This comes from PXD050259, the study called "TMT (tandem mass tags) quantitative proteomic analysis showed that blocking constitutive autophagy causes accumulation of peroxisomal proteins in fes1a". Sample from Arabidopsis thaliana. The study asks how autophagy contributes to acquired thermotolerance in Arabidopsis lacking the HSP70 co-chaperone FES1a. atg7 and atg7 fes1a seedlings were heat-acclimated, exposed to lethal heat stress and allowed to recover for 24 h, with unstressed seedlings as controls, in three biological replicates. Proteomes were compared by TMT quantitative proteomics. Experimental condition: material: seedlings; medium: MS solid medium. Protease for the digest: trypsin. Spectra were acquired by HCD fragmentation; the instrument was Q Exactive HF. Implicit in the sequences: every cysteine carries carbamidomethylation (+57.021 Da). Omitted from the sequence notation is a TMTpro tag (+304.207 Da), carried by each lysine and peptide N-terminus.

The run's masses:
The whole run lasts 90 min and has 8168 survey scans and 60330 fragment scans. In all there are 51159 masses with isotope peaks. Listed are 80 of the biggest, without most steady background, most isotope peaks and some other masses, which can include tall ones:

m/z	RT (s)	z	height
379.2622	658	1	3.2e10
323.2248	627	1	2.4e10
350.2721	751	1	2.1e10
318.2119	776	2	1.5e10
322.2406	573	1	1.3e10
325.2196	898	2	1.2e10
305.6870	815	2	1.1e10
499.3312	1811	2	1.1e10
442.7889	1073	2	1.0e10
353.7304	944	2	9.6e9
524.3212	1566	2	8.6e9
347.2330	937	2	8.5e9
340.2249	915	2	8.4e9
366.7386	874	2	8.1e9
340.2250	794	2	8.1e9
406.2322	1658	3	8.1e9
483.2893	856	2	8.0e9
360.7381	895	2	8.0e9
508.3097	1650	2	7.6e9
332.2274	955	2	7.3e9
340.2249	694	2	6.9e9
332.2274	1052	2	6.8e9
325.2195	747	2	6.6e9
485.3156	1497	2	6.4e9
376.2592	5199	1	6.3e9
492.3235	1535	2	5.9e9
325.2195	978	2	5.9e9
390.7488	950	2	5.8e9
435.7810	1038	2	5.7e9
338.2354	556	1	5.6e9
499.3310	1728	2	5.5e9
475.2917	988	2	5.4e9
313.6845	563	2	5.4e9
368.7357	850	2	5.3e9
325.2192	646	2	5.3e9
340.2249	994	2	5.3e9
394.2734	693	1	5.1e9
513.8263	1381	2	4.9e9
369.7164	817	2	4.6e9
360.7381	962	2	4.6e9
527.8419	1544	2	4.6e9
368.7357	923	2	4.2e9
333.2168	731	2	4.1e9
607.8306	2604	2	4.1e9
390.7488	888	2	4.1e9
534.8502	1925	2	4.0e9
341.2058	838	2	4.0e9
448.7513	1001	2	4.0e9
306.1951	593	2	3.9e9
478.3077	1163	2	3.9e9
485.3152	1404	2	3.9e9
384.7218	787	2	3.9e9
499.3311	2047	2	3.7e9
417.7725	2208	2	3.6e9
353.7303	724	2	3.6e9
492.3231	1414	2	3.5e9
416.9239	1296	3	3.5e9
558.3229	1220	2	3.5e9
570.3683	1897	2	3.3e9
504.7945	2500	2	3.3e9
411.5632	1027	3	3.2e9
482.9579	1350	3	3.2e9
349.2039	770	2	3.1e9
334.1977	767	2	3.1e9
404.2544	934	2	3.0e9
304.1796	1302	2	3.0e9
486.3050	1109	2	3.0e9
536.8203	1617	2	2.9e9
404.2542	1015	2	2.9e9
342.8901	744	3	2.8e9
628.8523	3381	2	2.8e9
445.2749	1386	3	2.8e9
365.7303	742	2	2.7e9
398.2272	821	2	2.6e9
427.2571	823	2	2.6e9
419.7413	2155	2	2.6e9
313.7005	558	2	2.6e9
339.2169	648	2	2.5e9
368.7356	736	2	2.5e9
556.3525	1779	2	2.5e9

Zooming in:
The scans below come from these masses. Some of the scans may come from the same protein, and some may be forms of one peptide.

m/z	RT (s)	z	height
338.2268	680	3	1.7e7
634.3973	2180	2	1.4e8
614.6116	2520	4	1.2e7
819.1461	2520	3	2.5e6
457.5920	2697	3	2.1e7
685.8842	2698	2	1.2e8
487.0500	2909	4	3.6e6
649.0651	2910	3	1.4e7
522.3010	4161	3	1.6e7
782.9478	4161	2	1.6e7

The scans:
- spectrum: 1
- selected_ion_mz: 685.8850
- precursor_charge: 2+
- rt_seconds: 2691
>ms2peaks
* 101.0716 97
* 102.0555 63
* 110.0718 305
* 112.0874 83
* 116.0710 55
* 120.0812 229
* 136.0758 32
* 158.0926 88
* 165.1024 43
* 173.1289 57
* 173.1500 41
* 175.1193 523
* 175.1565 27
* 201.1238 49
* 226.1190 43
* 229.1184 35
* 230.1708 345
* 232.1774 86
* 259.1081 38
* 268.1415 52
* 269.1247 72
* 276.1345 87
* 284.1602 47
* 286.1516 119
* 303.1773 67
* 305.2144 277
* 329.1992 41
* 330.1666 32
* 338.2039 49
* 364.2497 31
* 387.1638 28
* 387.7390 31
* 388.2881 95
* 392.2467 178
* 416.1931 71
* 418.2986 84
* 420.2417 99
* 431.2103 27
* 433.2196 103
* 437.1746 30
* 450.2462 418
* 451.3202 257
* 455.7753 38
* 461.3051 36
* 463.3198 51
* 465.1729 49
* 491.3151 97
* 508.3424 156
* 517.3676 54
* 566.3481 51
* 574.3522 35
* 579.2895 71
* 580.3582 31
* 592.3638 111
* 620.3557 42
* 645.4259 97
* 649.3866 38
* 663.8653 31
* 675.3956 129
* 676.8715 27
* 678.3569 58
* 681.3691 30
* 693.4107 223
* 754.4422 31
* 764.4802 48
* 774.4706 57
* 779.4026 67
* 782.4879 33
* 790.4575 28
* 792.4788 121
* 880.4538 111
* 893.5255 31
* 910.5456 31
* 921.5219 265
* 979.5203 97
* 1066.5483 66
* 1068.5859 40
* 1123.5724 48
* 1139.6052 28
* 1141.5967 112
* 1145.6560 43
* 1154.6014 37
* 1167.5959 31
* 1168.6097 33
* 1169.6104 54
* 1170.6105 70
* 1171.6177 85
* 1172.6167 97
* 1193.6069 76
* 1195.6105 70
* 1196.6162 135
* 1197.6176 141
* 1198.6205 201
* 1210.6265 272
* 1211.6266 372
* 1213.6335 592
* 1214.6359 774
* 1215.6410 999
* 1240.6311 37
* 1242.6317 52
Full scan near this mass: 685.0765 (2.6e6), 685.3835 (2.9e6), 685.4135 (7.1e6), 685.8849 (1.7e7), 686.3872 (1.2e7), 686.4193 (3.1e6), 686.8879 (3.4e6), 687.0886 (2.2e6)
Rank 1: SVTTVEFQR
Probability correct: 0.99
Source protein: Light-harvesting complex-like protein OHP2, chloroplastic (OHP2, Q9FEC1)
Matched peaks: y1 = 175.1193, y3 = 450.2462, cleaved tag = 305.2144, b6 = 921.5219, F immonium = 120.0812, b4 = 693.4107, b1 = 392.2467, b4-H2O = 675.3956, b5 = 792.4788, y2-NH3 = 286.1516, y7 = 880.4538, b3 = 592.3638, y3-NH3 = 433.2196, y8 = 979.5203, b2 = 491.3151, Q immonium = 101.0716, y1-NH3 = 158.0926, R-NH3 immonium = 112.0874, y4 = 579.2895, y6 = 779.4026, y2 = 303.1773, E immonium = 102.0555, y5 = 678.3569, b5-H2O = 774.4706, a2 = 463.3198, a5 = 764.4802, b7 = 1068.5859, b3-H2O = 574.3522, int. TVE = 330.1666, a1 = 364.2497, a6 = 893.5255

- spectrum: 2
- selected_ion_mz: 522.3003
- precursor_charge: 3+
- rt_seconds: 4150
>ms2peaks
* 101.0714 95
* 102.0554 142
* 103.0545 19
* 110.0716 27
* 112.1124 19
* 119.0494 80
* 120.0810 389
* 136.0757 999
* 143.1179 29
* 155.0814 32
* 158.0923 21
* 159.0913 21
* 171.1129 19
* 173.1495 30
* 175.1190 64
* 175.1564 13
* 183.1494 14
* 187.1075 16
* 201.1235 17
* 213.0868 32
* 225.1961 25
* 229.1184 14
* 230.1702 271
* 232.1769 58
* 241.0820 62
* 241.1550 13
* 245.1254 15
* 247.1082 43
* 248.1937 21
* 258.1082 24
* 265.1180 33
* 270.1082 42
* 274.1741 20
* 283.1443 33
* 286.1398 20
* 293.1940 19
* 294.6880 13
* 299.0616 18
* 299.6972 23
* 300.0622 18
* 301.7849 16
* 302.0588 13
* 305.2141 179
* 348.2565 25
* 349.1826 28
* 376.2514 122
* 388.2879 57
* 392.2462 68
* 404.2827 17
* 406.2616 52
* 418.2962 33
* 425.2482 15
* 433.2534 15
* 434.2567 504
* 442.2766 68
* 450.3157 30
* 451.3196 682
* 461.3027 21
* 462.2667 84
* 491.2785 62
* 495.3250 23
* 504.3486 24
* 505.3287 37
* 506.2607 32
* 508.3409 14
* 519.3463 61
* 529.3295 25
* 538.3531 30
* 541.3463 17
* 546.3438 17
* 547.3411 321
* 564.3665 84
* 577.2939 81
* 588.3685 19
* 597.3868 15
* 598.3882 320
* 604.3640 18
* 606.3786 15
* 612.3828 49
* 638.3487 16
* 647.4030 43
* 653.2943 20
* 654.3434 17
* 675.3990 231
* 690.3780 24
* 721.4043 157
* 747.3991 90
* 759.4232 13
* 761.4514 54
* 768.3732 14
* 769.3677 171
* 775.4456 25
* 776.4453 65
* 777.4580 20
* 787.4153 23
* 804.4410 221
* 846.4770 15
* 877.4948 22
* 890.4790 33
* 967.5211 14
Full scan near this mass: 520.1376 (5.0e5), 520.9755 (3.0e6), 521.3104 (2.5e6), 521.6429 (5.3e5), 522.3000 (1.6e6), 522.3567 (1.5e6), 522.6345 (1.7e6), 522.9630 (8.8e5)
Rank 1: ELQEYFK
Probability correct: 0.99
Source protein: Light-harvesting complex-like protein OHP2, chloroplastic (OHP2, Q9FEC1)
Matched peaks: Y immonium = 136.0757, y1 = 451.3196, b1 = 434.2567, F immonium = 120.0810, b2 = 547.3411, y2 = 598.3882, b3 = 675.3990, b4 = 804.4410, cleaved tag = 305.2141, E immonium = 102.0554, Q immonium = 101.0714, a4 = 776.4453, a2 = 519.3463, y3 = 761.4514, a1 = 406.2616, a3 = 647.4030, b2-H2O = 529.3295, int. QE = 258.1082, y2(2+) = 299.6972, b4-NH3 = 787.4153
Probable second peptide in the scan: SLTDVGLDLSSR (3+), giving y1 = 175.1190, y3 = 349.1826, y4 = 462.2667, b2 = 505.3287, y5 = 577.2939, b3 = 606.3786, y6 = 690.3780, b4 = 721.4043, y7 = 747.3991, b6 = 877.4948

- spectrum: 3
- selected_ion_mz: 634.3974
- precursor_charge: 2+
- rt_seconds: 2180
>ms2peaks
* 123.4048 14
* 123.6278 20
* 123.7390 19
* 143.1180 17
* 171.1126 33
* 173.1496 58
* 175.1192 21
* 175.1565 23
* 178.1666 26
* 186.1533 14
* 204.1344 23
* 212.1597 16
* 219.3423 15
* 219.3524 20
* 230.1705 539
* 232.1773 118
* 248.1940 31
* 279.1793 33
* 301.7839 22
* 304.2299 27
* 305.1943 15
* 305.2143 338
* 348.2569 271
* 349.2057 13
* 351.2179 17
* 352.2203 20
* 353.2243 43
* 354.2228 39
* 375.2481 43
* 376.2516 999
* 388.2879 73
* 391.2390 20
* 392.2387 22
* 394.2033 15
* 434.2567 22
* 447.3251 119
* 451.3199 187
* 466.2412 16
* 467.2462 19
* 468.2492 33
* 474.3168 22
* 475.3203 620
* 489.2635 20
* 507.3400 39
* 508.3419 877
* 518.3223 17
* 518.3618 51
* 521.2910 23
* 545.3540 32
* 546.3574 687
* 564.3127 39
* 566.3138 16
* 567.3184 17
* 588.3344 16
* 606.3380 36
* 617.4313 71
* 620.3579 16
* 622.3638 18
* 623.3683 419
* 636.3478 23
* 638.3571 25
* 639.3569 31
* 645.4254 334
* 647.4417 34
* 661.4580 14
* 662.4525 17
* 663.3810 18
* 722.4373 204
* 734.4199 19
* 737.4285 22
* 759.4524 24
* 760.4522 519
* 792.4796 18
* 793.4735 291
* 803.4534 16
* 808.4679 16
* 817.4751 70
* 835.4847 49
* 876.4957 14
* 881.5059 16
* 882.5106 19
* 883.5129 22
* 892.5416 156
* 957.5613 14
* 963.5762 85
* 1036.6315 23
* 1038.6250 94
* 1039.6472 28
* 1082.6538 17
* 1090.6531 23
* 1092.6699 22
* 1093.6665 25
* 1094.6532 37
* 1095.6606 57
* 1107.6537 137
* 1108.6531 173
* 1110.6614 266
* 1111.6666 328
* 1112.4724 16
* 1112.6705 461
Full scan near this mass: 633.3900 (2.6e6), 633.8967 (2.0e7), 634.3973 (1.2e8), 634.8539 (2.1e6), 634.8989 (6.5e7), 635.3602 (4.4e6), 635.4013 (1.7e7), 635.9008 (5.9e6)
Rank 1: AVAVDGK
Probability correct: 0.99
Source protein: Light-harvesting complex-like protein OHP2, chloroplastic (OHP2, Q9FEC1)
Matched peaks: b1 = 376.2516, y2 = 508.3419, b3 = 546.3574, b2 = 475.3203, b5 = 760.4522, y3 = 623.3683, cleaved tag = 305.2143, b4 = 645.4254, y5 = 793.4735, a1 = 348.2569, y4 = 722.4373, y1 = 451.3199, y6 = 892.5416, a2 = 447.3251, a4 = 617.4313, b6 = 817.4751, a3 = 518.3618, y3-NH3 = 606.3380, int. VA = 171.1126, int. VA-CO = 143.1180

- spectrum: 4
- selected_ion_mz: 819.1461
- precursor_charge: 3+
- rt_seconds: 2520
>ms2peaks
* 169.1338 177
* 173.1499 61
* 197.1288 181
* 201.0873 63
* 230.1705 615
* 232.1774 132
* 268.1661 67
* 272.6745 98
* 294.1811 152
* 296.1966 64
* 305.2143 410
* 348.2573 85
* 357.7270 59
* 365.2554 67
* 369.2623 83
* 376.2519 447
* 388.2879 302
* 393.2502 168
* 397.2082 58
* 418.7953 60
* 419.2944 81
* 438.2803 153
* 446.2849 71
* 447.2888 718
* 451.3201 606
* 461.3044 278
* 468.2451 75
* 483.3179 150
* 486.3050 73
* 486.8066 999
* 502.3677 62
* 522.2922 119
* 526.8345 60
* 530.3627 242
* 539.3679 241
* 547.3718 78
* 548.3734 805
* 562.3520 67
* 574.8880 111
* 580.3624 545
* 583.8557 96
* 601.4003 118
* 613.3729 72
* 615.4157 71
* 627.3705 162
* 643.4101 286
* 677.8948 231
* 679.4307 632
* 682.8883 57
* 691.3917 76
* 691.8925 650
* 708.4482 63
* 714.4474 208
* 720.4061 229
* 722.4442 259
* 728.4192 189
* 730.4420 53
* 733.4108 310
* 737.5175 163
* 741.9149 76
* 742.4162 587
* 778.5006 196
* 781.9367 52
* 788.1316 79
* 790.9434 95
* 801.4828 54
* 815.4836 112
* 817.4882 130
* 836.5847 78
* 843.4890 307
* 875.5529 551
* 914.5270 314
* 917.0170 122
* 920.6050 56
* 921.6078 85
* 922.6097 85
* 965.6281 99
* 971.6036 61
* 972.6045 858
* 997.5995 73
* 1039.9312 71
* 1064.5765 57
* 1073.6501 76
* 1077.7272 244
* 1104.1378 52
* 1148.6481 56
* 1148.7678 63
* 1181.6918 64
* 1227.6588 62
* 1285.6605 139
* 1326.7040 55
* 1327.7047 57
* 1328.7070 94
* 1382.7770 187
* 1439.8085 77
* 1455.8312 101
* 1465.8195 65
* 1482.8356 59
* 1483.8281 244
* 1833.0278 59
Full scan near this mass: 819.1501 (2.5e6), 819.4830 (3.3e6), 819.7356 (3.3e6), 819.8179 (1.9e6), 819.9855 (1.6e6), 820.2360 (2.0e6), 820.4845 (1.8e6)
Rank 1: KVESGGSETPPVVEK
Probability correct: 0.99
Source protein: Eukaryotic translation initiation factor 4B1 (EIF4B1, Q9LIN5)
Matched peaks: y6(2+) = 486.8066, y6 = 972.6045, b8(2+) = 691.8925, y3 = 679.4307, y1 = 451.3201, b9(2+) = 742.4162, y5 = 875.5529, y2 = 580.3624, cleaved tag = 305.2143, b9-H2O(2+) = 733.4108, b9 = 1483.8281, y4 = 778.5006, b8 = 1382.7770, int. PV = 197.1288, int. PV-CO = 169.1338, int. PPVV = 393.2502, b1 = 737.5175, b7(2+) = 627.3705, y5(2+) = 438.2803, int. PPV = 294.1811, b3(2+) = 483.3179, int. PPVVE = 522.2922, a9 = 1455.8312, b3 = 965.6281, b6(2+) = 583.8557, b10(2+) = 790.9434, b1(2+) = 369.2623, b2 = 836.5847, y7 = 1073.6501, y2-H2O = 562.3520, b9-H2O = 1465.8195, int. PVV = 296.1966, b2(2+) = 418.7953, b4(2+) = 526.8345, b8-H2O(2+) = 682.8883, b10-H2O(2+) = 781.9367
Probable second peptide in the scan: AAPVAEAPKPAEEEEAPKPK (4+), giving b2 = 447.2888, y2 = 548.3734, b4 = 643.4101, b5 = 714.4474, b6 = 843.4890, b7 = 914.5270, y4 = 1077.7272, y5 = 1148.7678, y11 = 1833.0278

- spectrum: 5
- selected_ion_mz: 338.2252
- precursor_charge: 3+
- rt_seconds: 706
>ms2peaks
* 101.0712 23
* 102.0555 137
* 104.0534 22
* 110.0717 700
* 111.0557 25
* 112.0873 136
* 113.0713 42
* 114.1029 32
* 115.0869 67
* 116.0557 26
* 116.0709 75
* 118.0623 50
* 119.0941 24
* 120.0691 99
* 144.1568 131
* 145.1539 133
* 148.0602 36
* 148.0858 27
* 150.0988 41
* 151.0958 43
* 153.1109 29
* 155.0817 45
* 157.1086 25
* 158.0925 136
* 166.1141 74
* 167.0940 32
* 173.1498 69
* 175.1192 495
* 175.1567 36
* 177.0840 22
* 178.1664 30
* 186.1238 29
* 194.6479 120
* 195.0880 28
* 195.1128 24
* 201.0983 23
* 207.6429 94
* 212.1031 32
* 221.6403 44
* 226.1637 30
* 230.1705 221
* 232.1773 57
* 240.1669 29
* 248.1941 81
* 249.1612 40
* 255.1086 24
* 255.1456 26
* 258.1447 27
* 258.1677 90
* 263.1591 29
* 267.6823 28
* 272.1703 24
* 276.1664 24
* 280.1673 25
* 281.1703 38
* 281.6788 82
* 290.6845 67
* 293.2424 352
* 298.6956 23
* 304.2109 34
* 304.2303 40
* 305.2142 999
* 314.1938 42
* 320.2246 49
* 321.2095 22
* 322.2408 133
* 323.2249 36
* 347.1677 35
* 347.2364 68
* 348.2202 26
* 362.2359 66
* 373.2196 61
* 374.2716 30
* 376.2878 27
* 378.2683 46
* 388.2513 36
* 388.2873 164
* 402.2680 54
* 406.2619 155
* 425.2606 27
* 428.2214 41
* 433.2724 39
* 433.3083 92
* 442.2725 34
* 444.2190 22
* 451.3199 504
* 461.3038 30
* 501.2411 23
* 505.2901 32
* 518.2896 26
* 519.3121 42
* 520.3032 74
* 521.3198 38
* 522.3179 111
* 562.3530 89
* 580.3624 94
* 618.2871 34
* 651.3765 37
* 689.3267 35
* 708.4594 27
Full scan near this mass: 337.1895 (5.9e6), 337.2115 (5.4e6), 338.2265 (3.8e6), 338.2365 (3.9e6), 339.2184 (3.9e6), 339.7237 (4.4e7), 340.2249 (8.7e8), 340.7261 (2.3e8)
Rank 1: no confident match

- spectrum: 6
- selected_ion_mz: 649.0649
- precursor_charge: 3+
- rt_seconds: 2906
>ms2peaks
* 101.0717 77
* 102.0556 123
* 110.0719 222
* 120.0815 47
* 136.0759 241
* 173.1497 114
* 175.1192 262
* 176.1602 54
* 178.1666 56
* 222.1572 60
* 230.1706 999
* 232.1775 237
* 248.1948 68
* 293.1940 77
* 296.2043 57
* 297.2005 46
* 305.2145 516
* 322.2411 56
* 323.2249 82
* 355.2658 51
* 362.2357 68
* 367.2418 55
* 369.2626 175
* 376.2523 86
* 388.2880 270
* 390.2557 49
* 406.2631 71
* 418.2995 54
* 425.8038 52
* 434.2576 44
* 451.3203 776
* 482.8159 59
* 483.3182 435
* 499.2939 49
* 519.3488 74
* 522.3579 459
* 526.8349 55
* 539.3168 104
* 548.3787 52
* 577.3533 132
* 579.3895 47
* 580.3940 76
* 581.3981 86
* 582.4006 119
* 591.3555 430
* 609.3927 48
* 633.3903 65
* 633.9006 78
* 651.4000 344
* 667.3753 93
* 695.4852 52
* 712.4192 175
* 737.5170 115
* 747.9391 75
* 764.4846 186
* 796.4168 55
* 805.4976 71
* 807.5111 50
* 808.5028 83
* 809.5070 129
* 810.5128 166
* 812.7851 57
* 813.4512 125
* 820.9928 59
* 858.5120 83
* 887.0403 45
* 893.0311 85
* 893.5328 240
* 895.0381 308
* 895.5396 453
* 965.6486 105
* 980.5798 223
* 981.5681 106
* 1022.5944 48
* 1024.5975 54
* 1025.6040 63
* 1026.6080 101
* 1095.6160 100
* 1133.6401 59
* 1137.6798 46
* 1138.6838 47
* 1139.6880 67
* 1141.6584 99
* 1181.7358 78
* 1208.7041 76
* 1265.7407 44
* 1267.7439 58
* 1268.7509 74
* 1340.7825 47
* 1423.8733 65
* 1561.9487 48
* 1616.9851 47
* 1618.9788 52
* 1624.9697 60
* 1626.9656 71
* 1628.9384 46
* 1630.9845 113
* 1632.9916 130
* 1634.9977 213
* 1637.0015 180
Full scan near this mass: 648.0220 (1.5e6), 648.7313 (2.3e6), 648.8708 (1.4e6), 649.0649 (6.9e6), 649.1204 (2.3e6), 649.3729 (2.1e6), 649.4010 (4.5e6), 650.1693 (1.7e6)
Rank 1: KIDSEIEAK
Probability correct: 0.99
Source protein: Eukaryotic translation initiation factor 4B1 (EIF4B1, Q9LIN5)
Matched peaks: y1 = 451.3203, cleaved tag = 305.2145, y2 = 522.3579, b3(2+) = 483.3182, b5(2+) = 591.3555, y3 = 651.4000, y5 = 893.5328, y4 = 764.4846, b7(2+) = 712.4192, b1(2+) = 369.2626, E immonium = 102.0556, b1 = 737.5170, b8(2+) = 747.9391, y3-H2O = 633.3903, b4(2+) = 526.8349, b2(2+) = 425.8038

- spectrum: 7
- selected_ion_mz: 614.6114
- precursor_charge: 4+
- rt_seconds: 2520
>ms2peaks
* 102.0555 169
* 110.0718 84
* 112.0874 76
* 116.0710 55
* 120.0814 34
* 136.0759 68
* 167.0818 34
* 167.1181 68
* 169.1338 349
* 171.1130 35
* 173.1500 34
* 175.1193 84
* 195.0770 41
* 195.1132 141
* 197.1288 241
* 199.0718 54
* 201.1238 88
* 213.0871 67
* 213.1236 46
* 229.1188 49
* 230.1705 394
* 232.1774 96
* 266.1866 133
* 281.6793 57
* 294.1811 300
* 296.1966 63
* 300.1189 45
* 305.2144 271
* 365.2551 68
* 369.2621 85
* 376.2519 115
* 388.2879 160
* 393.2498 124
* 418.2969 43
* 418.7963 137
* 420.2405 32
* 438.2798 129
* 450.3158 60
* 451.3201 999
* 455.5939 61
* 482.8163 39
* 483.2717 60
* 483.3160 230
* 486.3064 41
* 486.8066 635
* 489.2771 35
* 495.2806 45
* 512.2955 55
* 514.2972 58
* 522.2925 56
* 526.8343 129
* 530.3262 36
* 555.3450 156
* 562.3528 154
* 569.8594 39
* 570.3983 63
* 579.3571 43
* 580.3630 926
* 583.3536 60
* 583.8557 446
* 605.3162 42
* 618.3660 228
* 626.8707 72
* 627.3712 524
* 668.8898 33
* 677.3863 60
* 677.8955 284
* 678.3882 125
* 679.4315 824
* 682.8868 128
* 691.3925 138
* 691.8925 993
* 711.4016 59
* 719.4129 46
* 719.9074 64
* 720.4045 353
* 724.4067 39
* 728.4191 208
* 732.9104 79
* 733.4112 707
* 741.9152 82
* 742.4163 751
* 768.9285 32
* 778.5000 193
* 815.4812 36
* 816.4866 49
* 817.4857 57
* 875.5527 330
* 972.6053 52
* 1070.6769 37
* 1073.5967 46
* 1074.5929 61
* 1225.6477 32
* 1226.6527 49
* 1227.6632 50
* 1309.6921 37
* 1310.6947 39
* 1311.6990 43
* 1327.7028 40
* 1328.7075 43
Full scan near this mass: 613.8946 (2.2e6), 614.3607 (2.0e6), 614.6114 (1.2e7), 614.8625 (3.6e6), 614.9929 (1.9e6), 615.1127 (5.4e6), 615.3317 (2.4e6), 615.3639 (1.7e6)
Same neutral mass as scan 4, in a different charge state and at about the same time. The peaks in common include that scan's y1, y2, y3, y4, y5, y5(2+), y6 and y6(2+).
Rank 1: KVESGGSETPPVVEK
Probability correct: 0.99
Source protein: Eukaryotic translation initiation factor 4B1 (EIF4B1, Q9LIN5)
Matched peaks: y1 = 451.3201, b8(2+) = 691.8925, y2 = 580.3630, y3 = 679.4315, b9(2+) = 742.4163, b9-H2O(2+) = 733.4112, y6(2+) = 486.8066, b7(2+) = 627.3712, b6(2+) = 583.8557, int. PV-CO = 169.1338, y5 = 875.5527, int. PPV = 294.1811, cleaved tag = 305.2144, int. PV = 197.1288, b3(2+) = 483.3160, b7-H2O(2+) = 618.3660, y4 = 778.5000, E immonium = 102.0555, b5(2+) = 555.3450, y2-H2O = 562.3528, int. PP = 195.1132, b2(2+) = 418.7963, y5(2+) = 438.2798, b4(2+) = 526.8343, b8-H2O(2+) = 682.8868, int. PPVV = 393.2498, int. VE-CO = 201.1238, b1(2+) = 369.2621, int. PP-CO = 167.1181, int. PVV = 296.1966, y2-H2O(2+) = 281.6793, int. PPVVE = 522.2925, y6 = 972.6053, int. VE = 229.1188

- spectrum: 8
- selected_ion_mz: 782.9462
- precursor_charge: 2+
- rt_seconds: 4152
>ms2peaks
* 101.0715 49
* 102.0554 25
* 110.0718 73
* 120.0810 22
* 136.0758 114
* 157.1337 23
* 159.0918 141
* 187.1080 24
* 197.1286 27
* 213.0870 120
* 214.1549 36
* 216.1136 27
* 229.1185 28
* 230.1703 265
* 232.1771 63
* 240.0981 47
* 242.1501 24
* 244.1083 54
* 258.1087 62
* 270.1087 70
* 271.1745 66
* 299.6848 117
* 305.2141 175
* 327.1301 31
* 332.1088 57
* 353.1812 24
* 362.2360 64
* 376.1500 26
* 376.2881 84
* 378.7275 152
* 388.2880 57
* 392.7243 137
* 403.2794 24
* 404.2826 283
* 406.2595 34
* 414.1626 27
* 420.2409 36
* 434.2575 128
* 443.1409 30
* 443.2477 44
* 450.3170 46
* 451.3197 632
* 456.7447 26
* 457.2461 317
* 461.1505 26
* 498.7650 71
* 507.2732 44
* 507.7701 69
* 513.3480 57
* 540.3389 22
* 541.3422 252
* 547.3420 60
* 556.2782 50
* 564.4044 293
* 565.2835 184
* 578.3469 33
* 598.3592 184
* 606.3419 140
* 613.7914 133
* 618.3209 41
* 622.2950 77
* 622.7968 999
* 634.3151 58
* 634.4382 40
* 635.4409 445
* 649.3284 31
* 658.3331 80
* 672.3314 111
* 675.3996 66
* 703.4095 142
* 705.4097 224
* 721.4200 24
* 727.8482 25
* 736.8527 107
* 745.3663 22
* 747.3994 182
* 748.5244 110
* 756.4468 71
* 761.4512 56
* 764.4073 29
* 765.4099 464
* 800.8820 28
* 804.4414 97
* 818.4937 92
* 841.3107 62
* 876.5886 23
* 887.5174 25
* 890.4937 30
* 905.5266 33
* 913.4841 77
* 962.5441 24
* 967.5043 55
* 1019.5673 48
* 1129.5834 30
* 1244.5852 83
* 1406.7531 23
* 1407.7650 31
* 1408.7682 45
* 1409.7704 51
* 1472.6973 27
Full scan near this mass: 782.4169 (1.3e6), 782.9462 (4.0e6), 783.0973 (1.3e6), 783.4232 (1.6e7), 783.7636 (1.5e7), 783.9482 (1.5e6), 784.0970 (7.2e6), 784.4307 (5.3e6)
Same neutral mass as scan 2, in a different charge state and at about the same time. The peaks in common include scan 2's b1, b2, b3, b4, y1 and y3.
Rank 1: ELQEYFK
Probability correct: 0.90
Source protein: Light-harvesting complex-like protein OHP2, chloroplastic (OHP2, Q9FEC1)
Matched peaks: y1 = 451.3197, cleaved tag = 305.2141, b1 = 434.2575, Y immonium = 136.0758, b4 = 804.4414, b3 = 675.3996, b2 = 547.3420, y3 = 761.4512, b5 = 967.5043, Q immonium = 101.0715, a1 = 406.2595, y4 = 890.4937, E immonium = 102.0554, F immonium = 120.0810

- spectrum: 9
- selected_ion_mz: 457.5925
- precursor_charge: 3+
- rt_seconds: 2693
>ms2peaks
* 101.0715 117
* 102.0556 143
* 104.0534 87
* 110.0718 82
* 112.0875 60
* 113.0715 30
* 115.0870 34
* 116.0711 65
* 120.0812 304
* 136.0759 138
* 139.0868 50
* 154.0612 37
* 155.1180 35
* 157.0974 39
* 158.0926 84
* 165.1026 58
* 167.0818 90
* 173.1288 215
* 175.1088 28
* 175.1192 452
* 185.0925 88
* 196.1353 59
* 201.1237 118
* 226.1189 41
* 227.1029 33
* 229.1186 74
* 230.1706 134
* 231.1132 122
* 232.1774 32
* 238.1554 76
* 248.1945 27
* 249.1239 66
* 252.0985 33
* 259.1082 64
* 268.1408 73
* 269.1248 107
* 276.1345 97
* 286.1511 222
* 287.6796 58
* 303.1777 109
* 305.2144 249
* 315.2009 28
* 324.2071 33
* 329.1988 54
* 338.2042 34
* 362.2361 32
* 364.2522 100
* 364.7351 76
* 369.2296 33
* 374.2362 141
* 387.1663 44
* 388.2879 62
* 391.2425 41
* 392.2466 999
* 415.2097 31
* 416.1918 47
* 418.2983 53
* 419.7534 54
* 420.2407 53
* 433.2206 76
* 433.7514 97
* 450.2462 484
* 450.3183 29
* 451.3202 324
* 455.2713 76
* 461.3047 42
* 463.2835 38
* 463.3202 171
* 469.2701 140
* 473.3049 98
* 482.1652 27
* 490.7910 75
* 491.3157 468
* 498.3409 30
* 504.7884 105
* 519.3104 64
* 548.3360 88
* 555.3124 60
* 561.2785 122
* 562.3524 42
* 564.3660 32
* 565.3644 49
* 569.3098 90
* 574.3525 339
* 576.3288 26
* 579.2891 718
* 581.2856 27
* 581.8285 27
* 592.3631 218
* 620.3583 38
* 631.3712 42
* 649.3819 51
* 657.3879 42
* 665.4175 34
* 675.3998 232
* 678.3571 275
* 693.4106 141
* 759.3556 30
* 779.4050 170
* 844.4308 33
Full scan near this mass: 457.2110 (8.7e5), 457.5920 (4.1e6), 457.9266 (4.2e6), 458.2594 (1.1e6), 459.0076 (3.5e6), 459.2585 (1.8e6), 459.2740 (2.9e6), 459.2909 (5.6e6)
Same neutral mass as scan 1, at another charge and at about the same time. Recurring here: that scan's b3, b4, y1, y2, y3, y4, y5 and y6.
Rank 1: SVTTVEFQR
Probability correct: 0.99
Source protein: Light-harvesting complex-like protein OHP2, chloroplastic (OHP2, Q9FEC1)
Matched peaks: b1 = 392.2466, y4 = 579.2891, y3 = 450.2462, b2 = 491.3157, y1 = 175.1192, b3-H2O = 574.3525, F immonium = 120.0812, y5 = 678.3571, cleaved tag = 305.2144, b4-H2O = 675.3998, y2-NH3 = 286.1511, b3 = 592.3631, int. VT-CO = 173.1288, a2 = 463.3202, y6 = 779.4050, E immonium = 102.0556, b4 = 693.4106, y4-H2O = 561.2785, int. VT = 201.1237, Q immonium = 101.0715, y2 = 303.1777, a1 = 364.2522, b2-H2O = 473.3049, int. FQ = 276.1345, y1-NH3 = 158.0926, y3-NH3 = 433.2206, int. VE = 229.1186, R-NH3 immonium = 112.0875, a4 = 665.4175, a3 = 564.3660

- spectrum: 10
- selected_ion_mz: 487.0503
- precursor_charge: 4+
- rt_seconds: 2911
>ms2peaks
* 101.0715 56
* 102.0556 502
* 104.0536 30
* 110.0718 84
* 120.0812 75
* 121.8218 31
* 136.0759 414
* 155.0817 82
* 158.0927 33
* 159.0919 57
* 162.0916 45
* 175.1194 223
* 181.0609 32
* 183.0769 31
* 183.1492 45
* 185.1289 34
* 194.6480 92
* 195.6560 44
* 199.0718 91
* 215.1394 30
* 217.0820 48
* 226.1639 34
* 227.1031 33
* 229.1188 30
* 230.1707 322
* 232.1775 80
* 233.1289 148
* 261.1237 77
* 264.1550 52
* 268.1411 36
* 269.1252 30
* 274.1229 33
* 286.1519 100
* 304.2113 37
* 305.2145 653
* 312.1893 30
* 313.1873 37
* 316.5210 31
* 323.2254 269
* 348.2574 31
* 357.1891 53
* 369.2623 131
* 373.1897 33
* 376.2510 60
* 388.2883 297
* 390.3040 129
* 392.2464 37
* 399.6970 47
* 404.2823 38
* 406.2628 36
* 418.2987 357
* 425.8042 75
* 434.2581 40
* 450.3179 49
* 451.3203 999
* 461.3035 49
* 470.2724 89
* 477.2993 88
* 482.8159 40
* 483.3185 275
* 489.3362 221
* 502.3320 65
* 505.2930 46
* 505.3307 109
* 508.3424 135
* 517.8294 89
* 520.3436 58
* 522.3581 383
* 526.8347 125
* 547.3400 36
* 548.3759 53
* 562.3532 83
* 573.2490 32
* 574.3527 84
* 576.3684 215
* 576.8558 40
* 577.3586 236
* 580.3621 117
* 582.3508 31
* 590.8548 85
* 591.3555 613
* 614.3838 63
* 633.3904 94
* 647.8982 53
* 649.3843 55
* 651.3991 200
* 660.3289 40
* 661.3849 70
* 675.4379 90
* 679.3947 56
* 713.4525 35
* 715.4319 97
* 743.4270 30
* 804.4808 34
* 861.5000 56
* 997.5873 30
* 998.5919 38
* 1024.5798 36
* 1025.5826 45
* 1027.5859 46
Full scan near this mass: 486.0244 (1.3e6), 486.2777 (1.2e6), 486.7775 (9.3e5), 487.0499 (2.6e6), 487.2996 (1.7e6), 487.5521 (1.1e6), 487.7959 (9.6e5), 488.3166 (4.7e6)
The same neutral mass as scan 6, in a different charge state and at about the same time. The peaks in common include that scan's b1(2+), b2(2+), b3(2+), b4(2+), b5(2+), y1, y2 and y3.
Rank 1: KIDSEIEAK
Probability correct: 0.99
Source protein: Eukaryotic translation initiation factor 4B1 (EIF4B1, Q9LIN5)
Matched peaks: y1 = 451.3203, cleaved tag = 305.2145, b5(2+) = 591.3555, E immonium = 102.0556, y2 = 522.3581, b3(2+) = 483.3185, y3 = 651.3991, b1(2+) = 369.2623, b4(2+) = 526.8347, y2-NH3 = 505.3307, y3-H2O = 633.3904, b4-H2O(2+) = 517.8294, b2(2+) = 425.8042, b6(2+) = 647.8982, y1(2+) = 226.1639, b5-H2O(2+) = 582.3508

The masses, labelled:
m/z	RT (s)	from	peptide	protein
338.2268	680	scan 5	unknown	-
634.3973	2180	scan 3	AVAVDGK	OHP2
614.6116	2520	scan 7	KVESGGSETPPVVEK	EIF4B1
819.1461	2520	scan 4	KVESGGSETPPVVEK	EIF4B1
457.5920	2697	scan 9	SVTTVEFQR	OHP2
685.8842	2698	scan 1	SVTTVEFQR	OHP2
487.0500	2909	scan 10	KIDSEIEAK	EIF4B1
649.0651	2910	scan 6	KIDSEIEAK	EIF4B1
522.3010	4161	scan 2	ELQEYFK	OHP2
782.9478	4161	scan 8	ELQEYFK	OHP2

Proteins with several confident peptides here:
- Scans 1, 2, 3, 8 and 9: 3 peptides of Light-harvesting complex-like protein OHP2, chloroplastic (OHP2, Q9FEC1). These scans cover residues 84-99 and 104-110 of its 172 residues.
- Scans 4, 6, 7 and 10: 2 peptides of Eukaryotic translation initiation factor 4B1 (EIF4B1, Q9LIN5). These scans cover residues 261-275 and 301-309 of its 532 residues.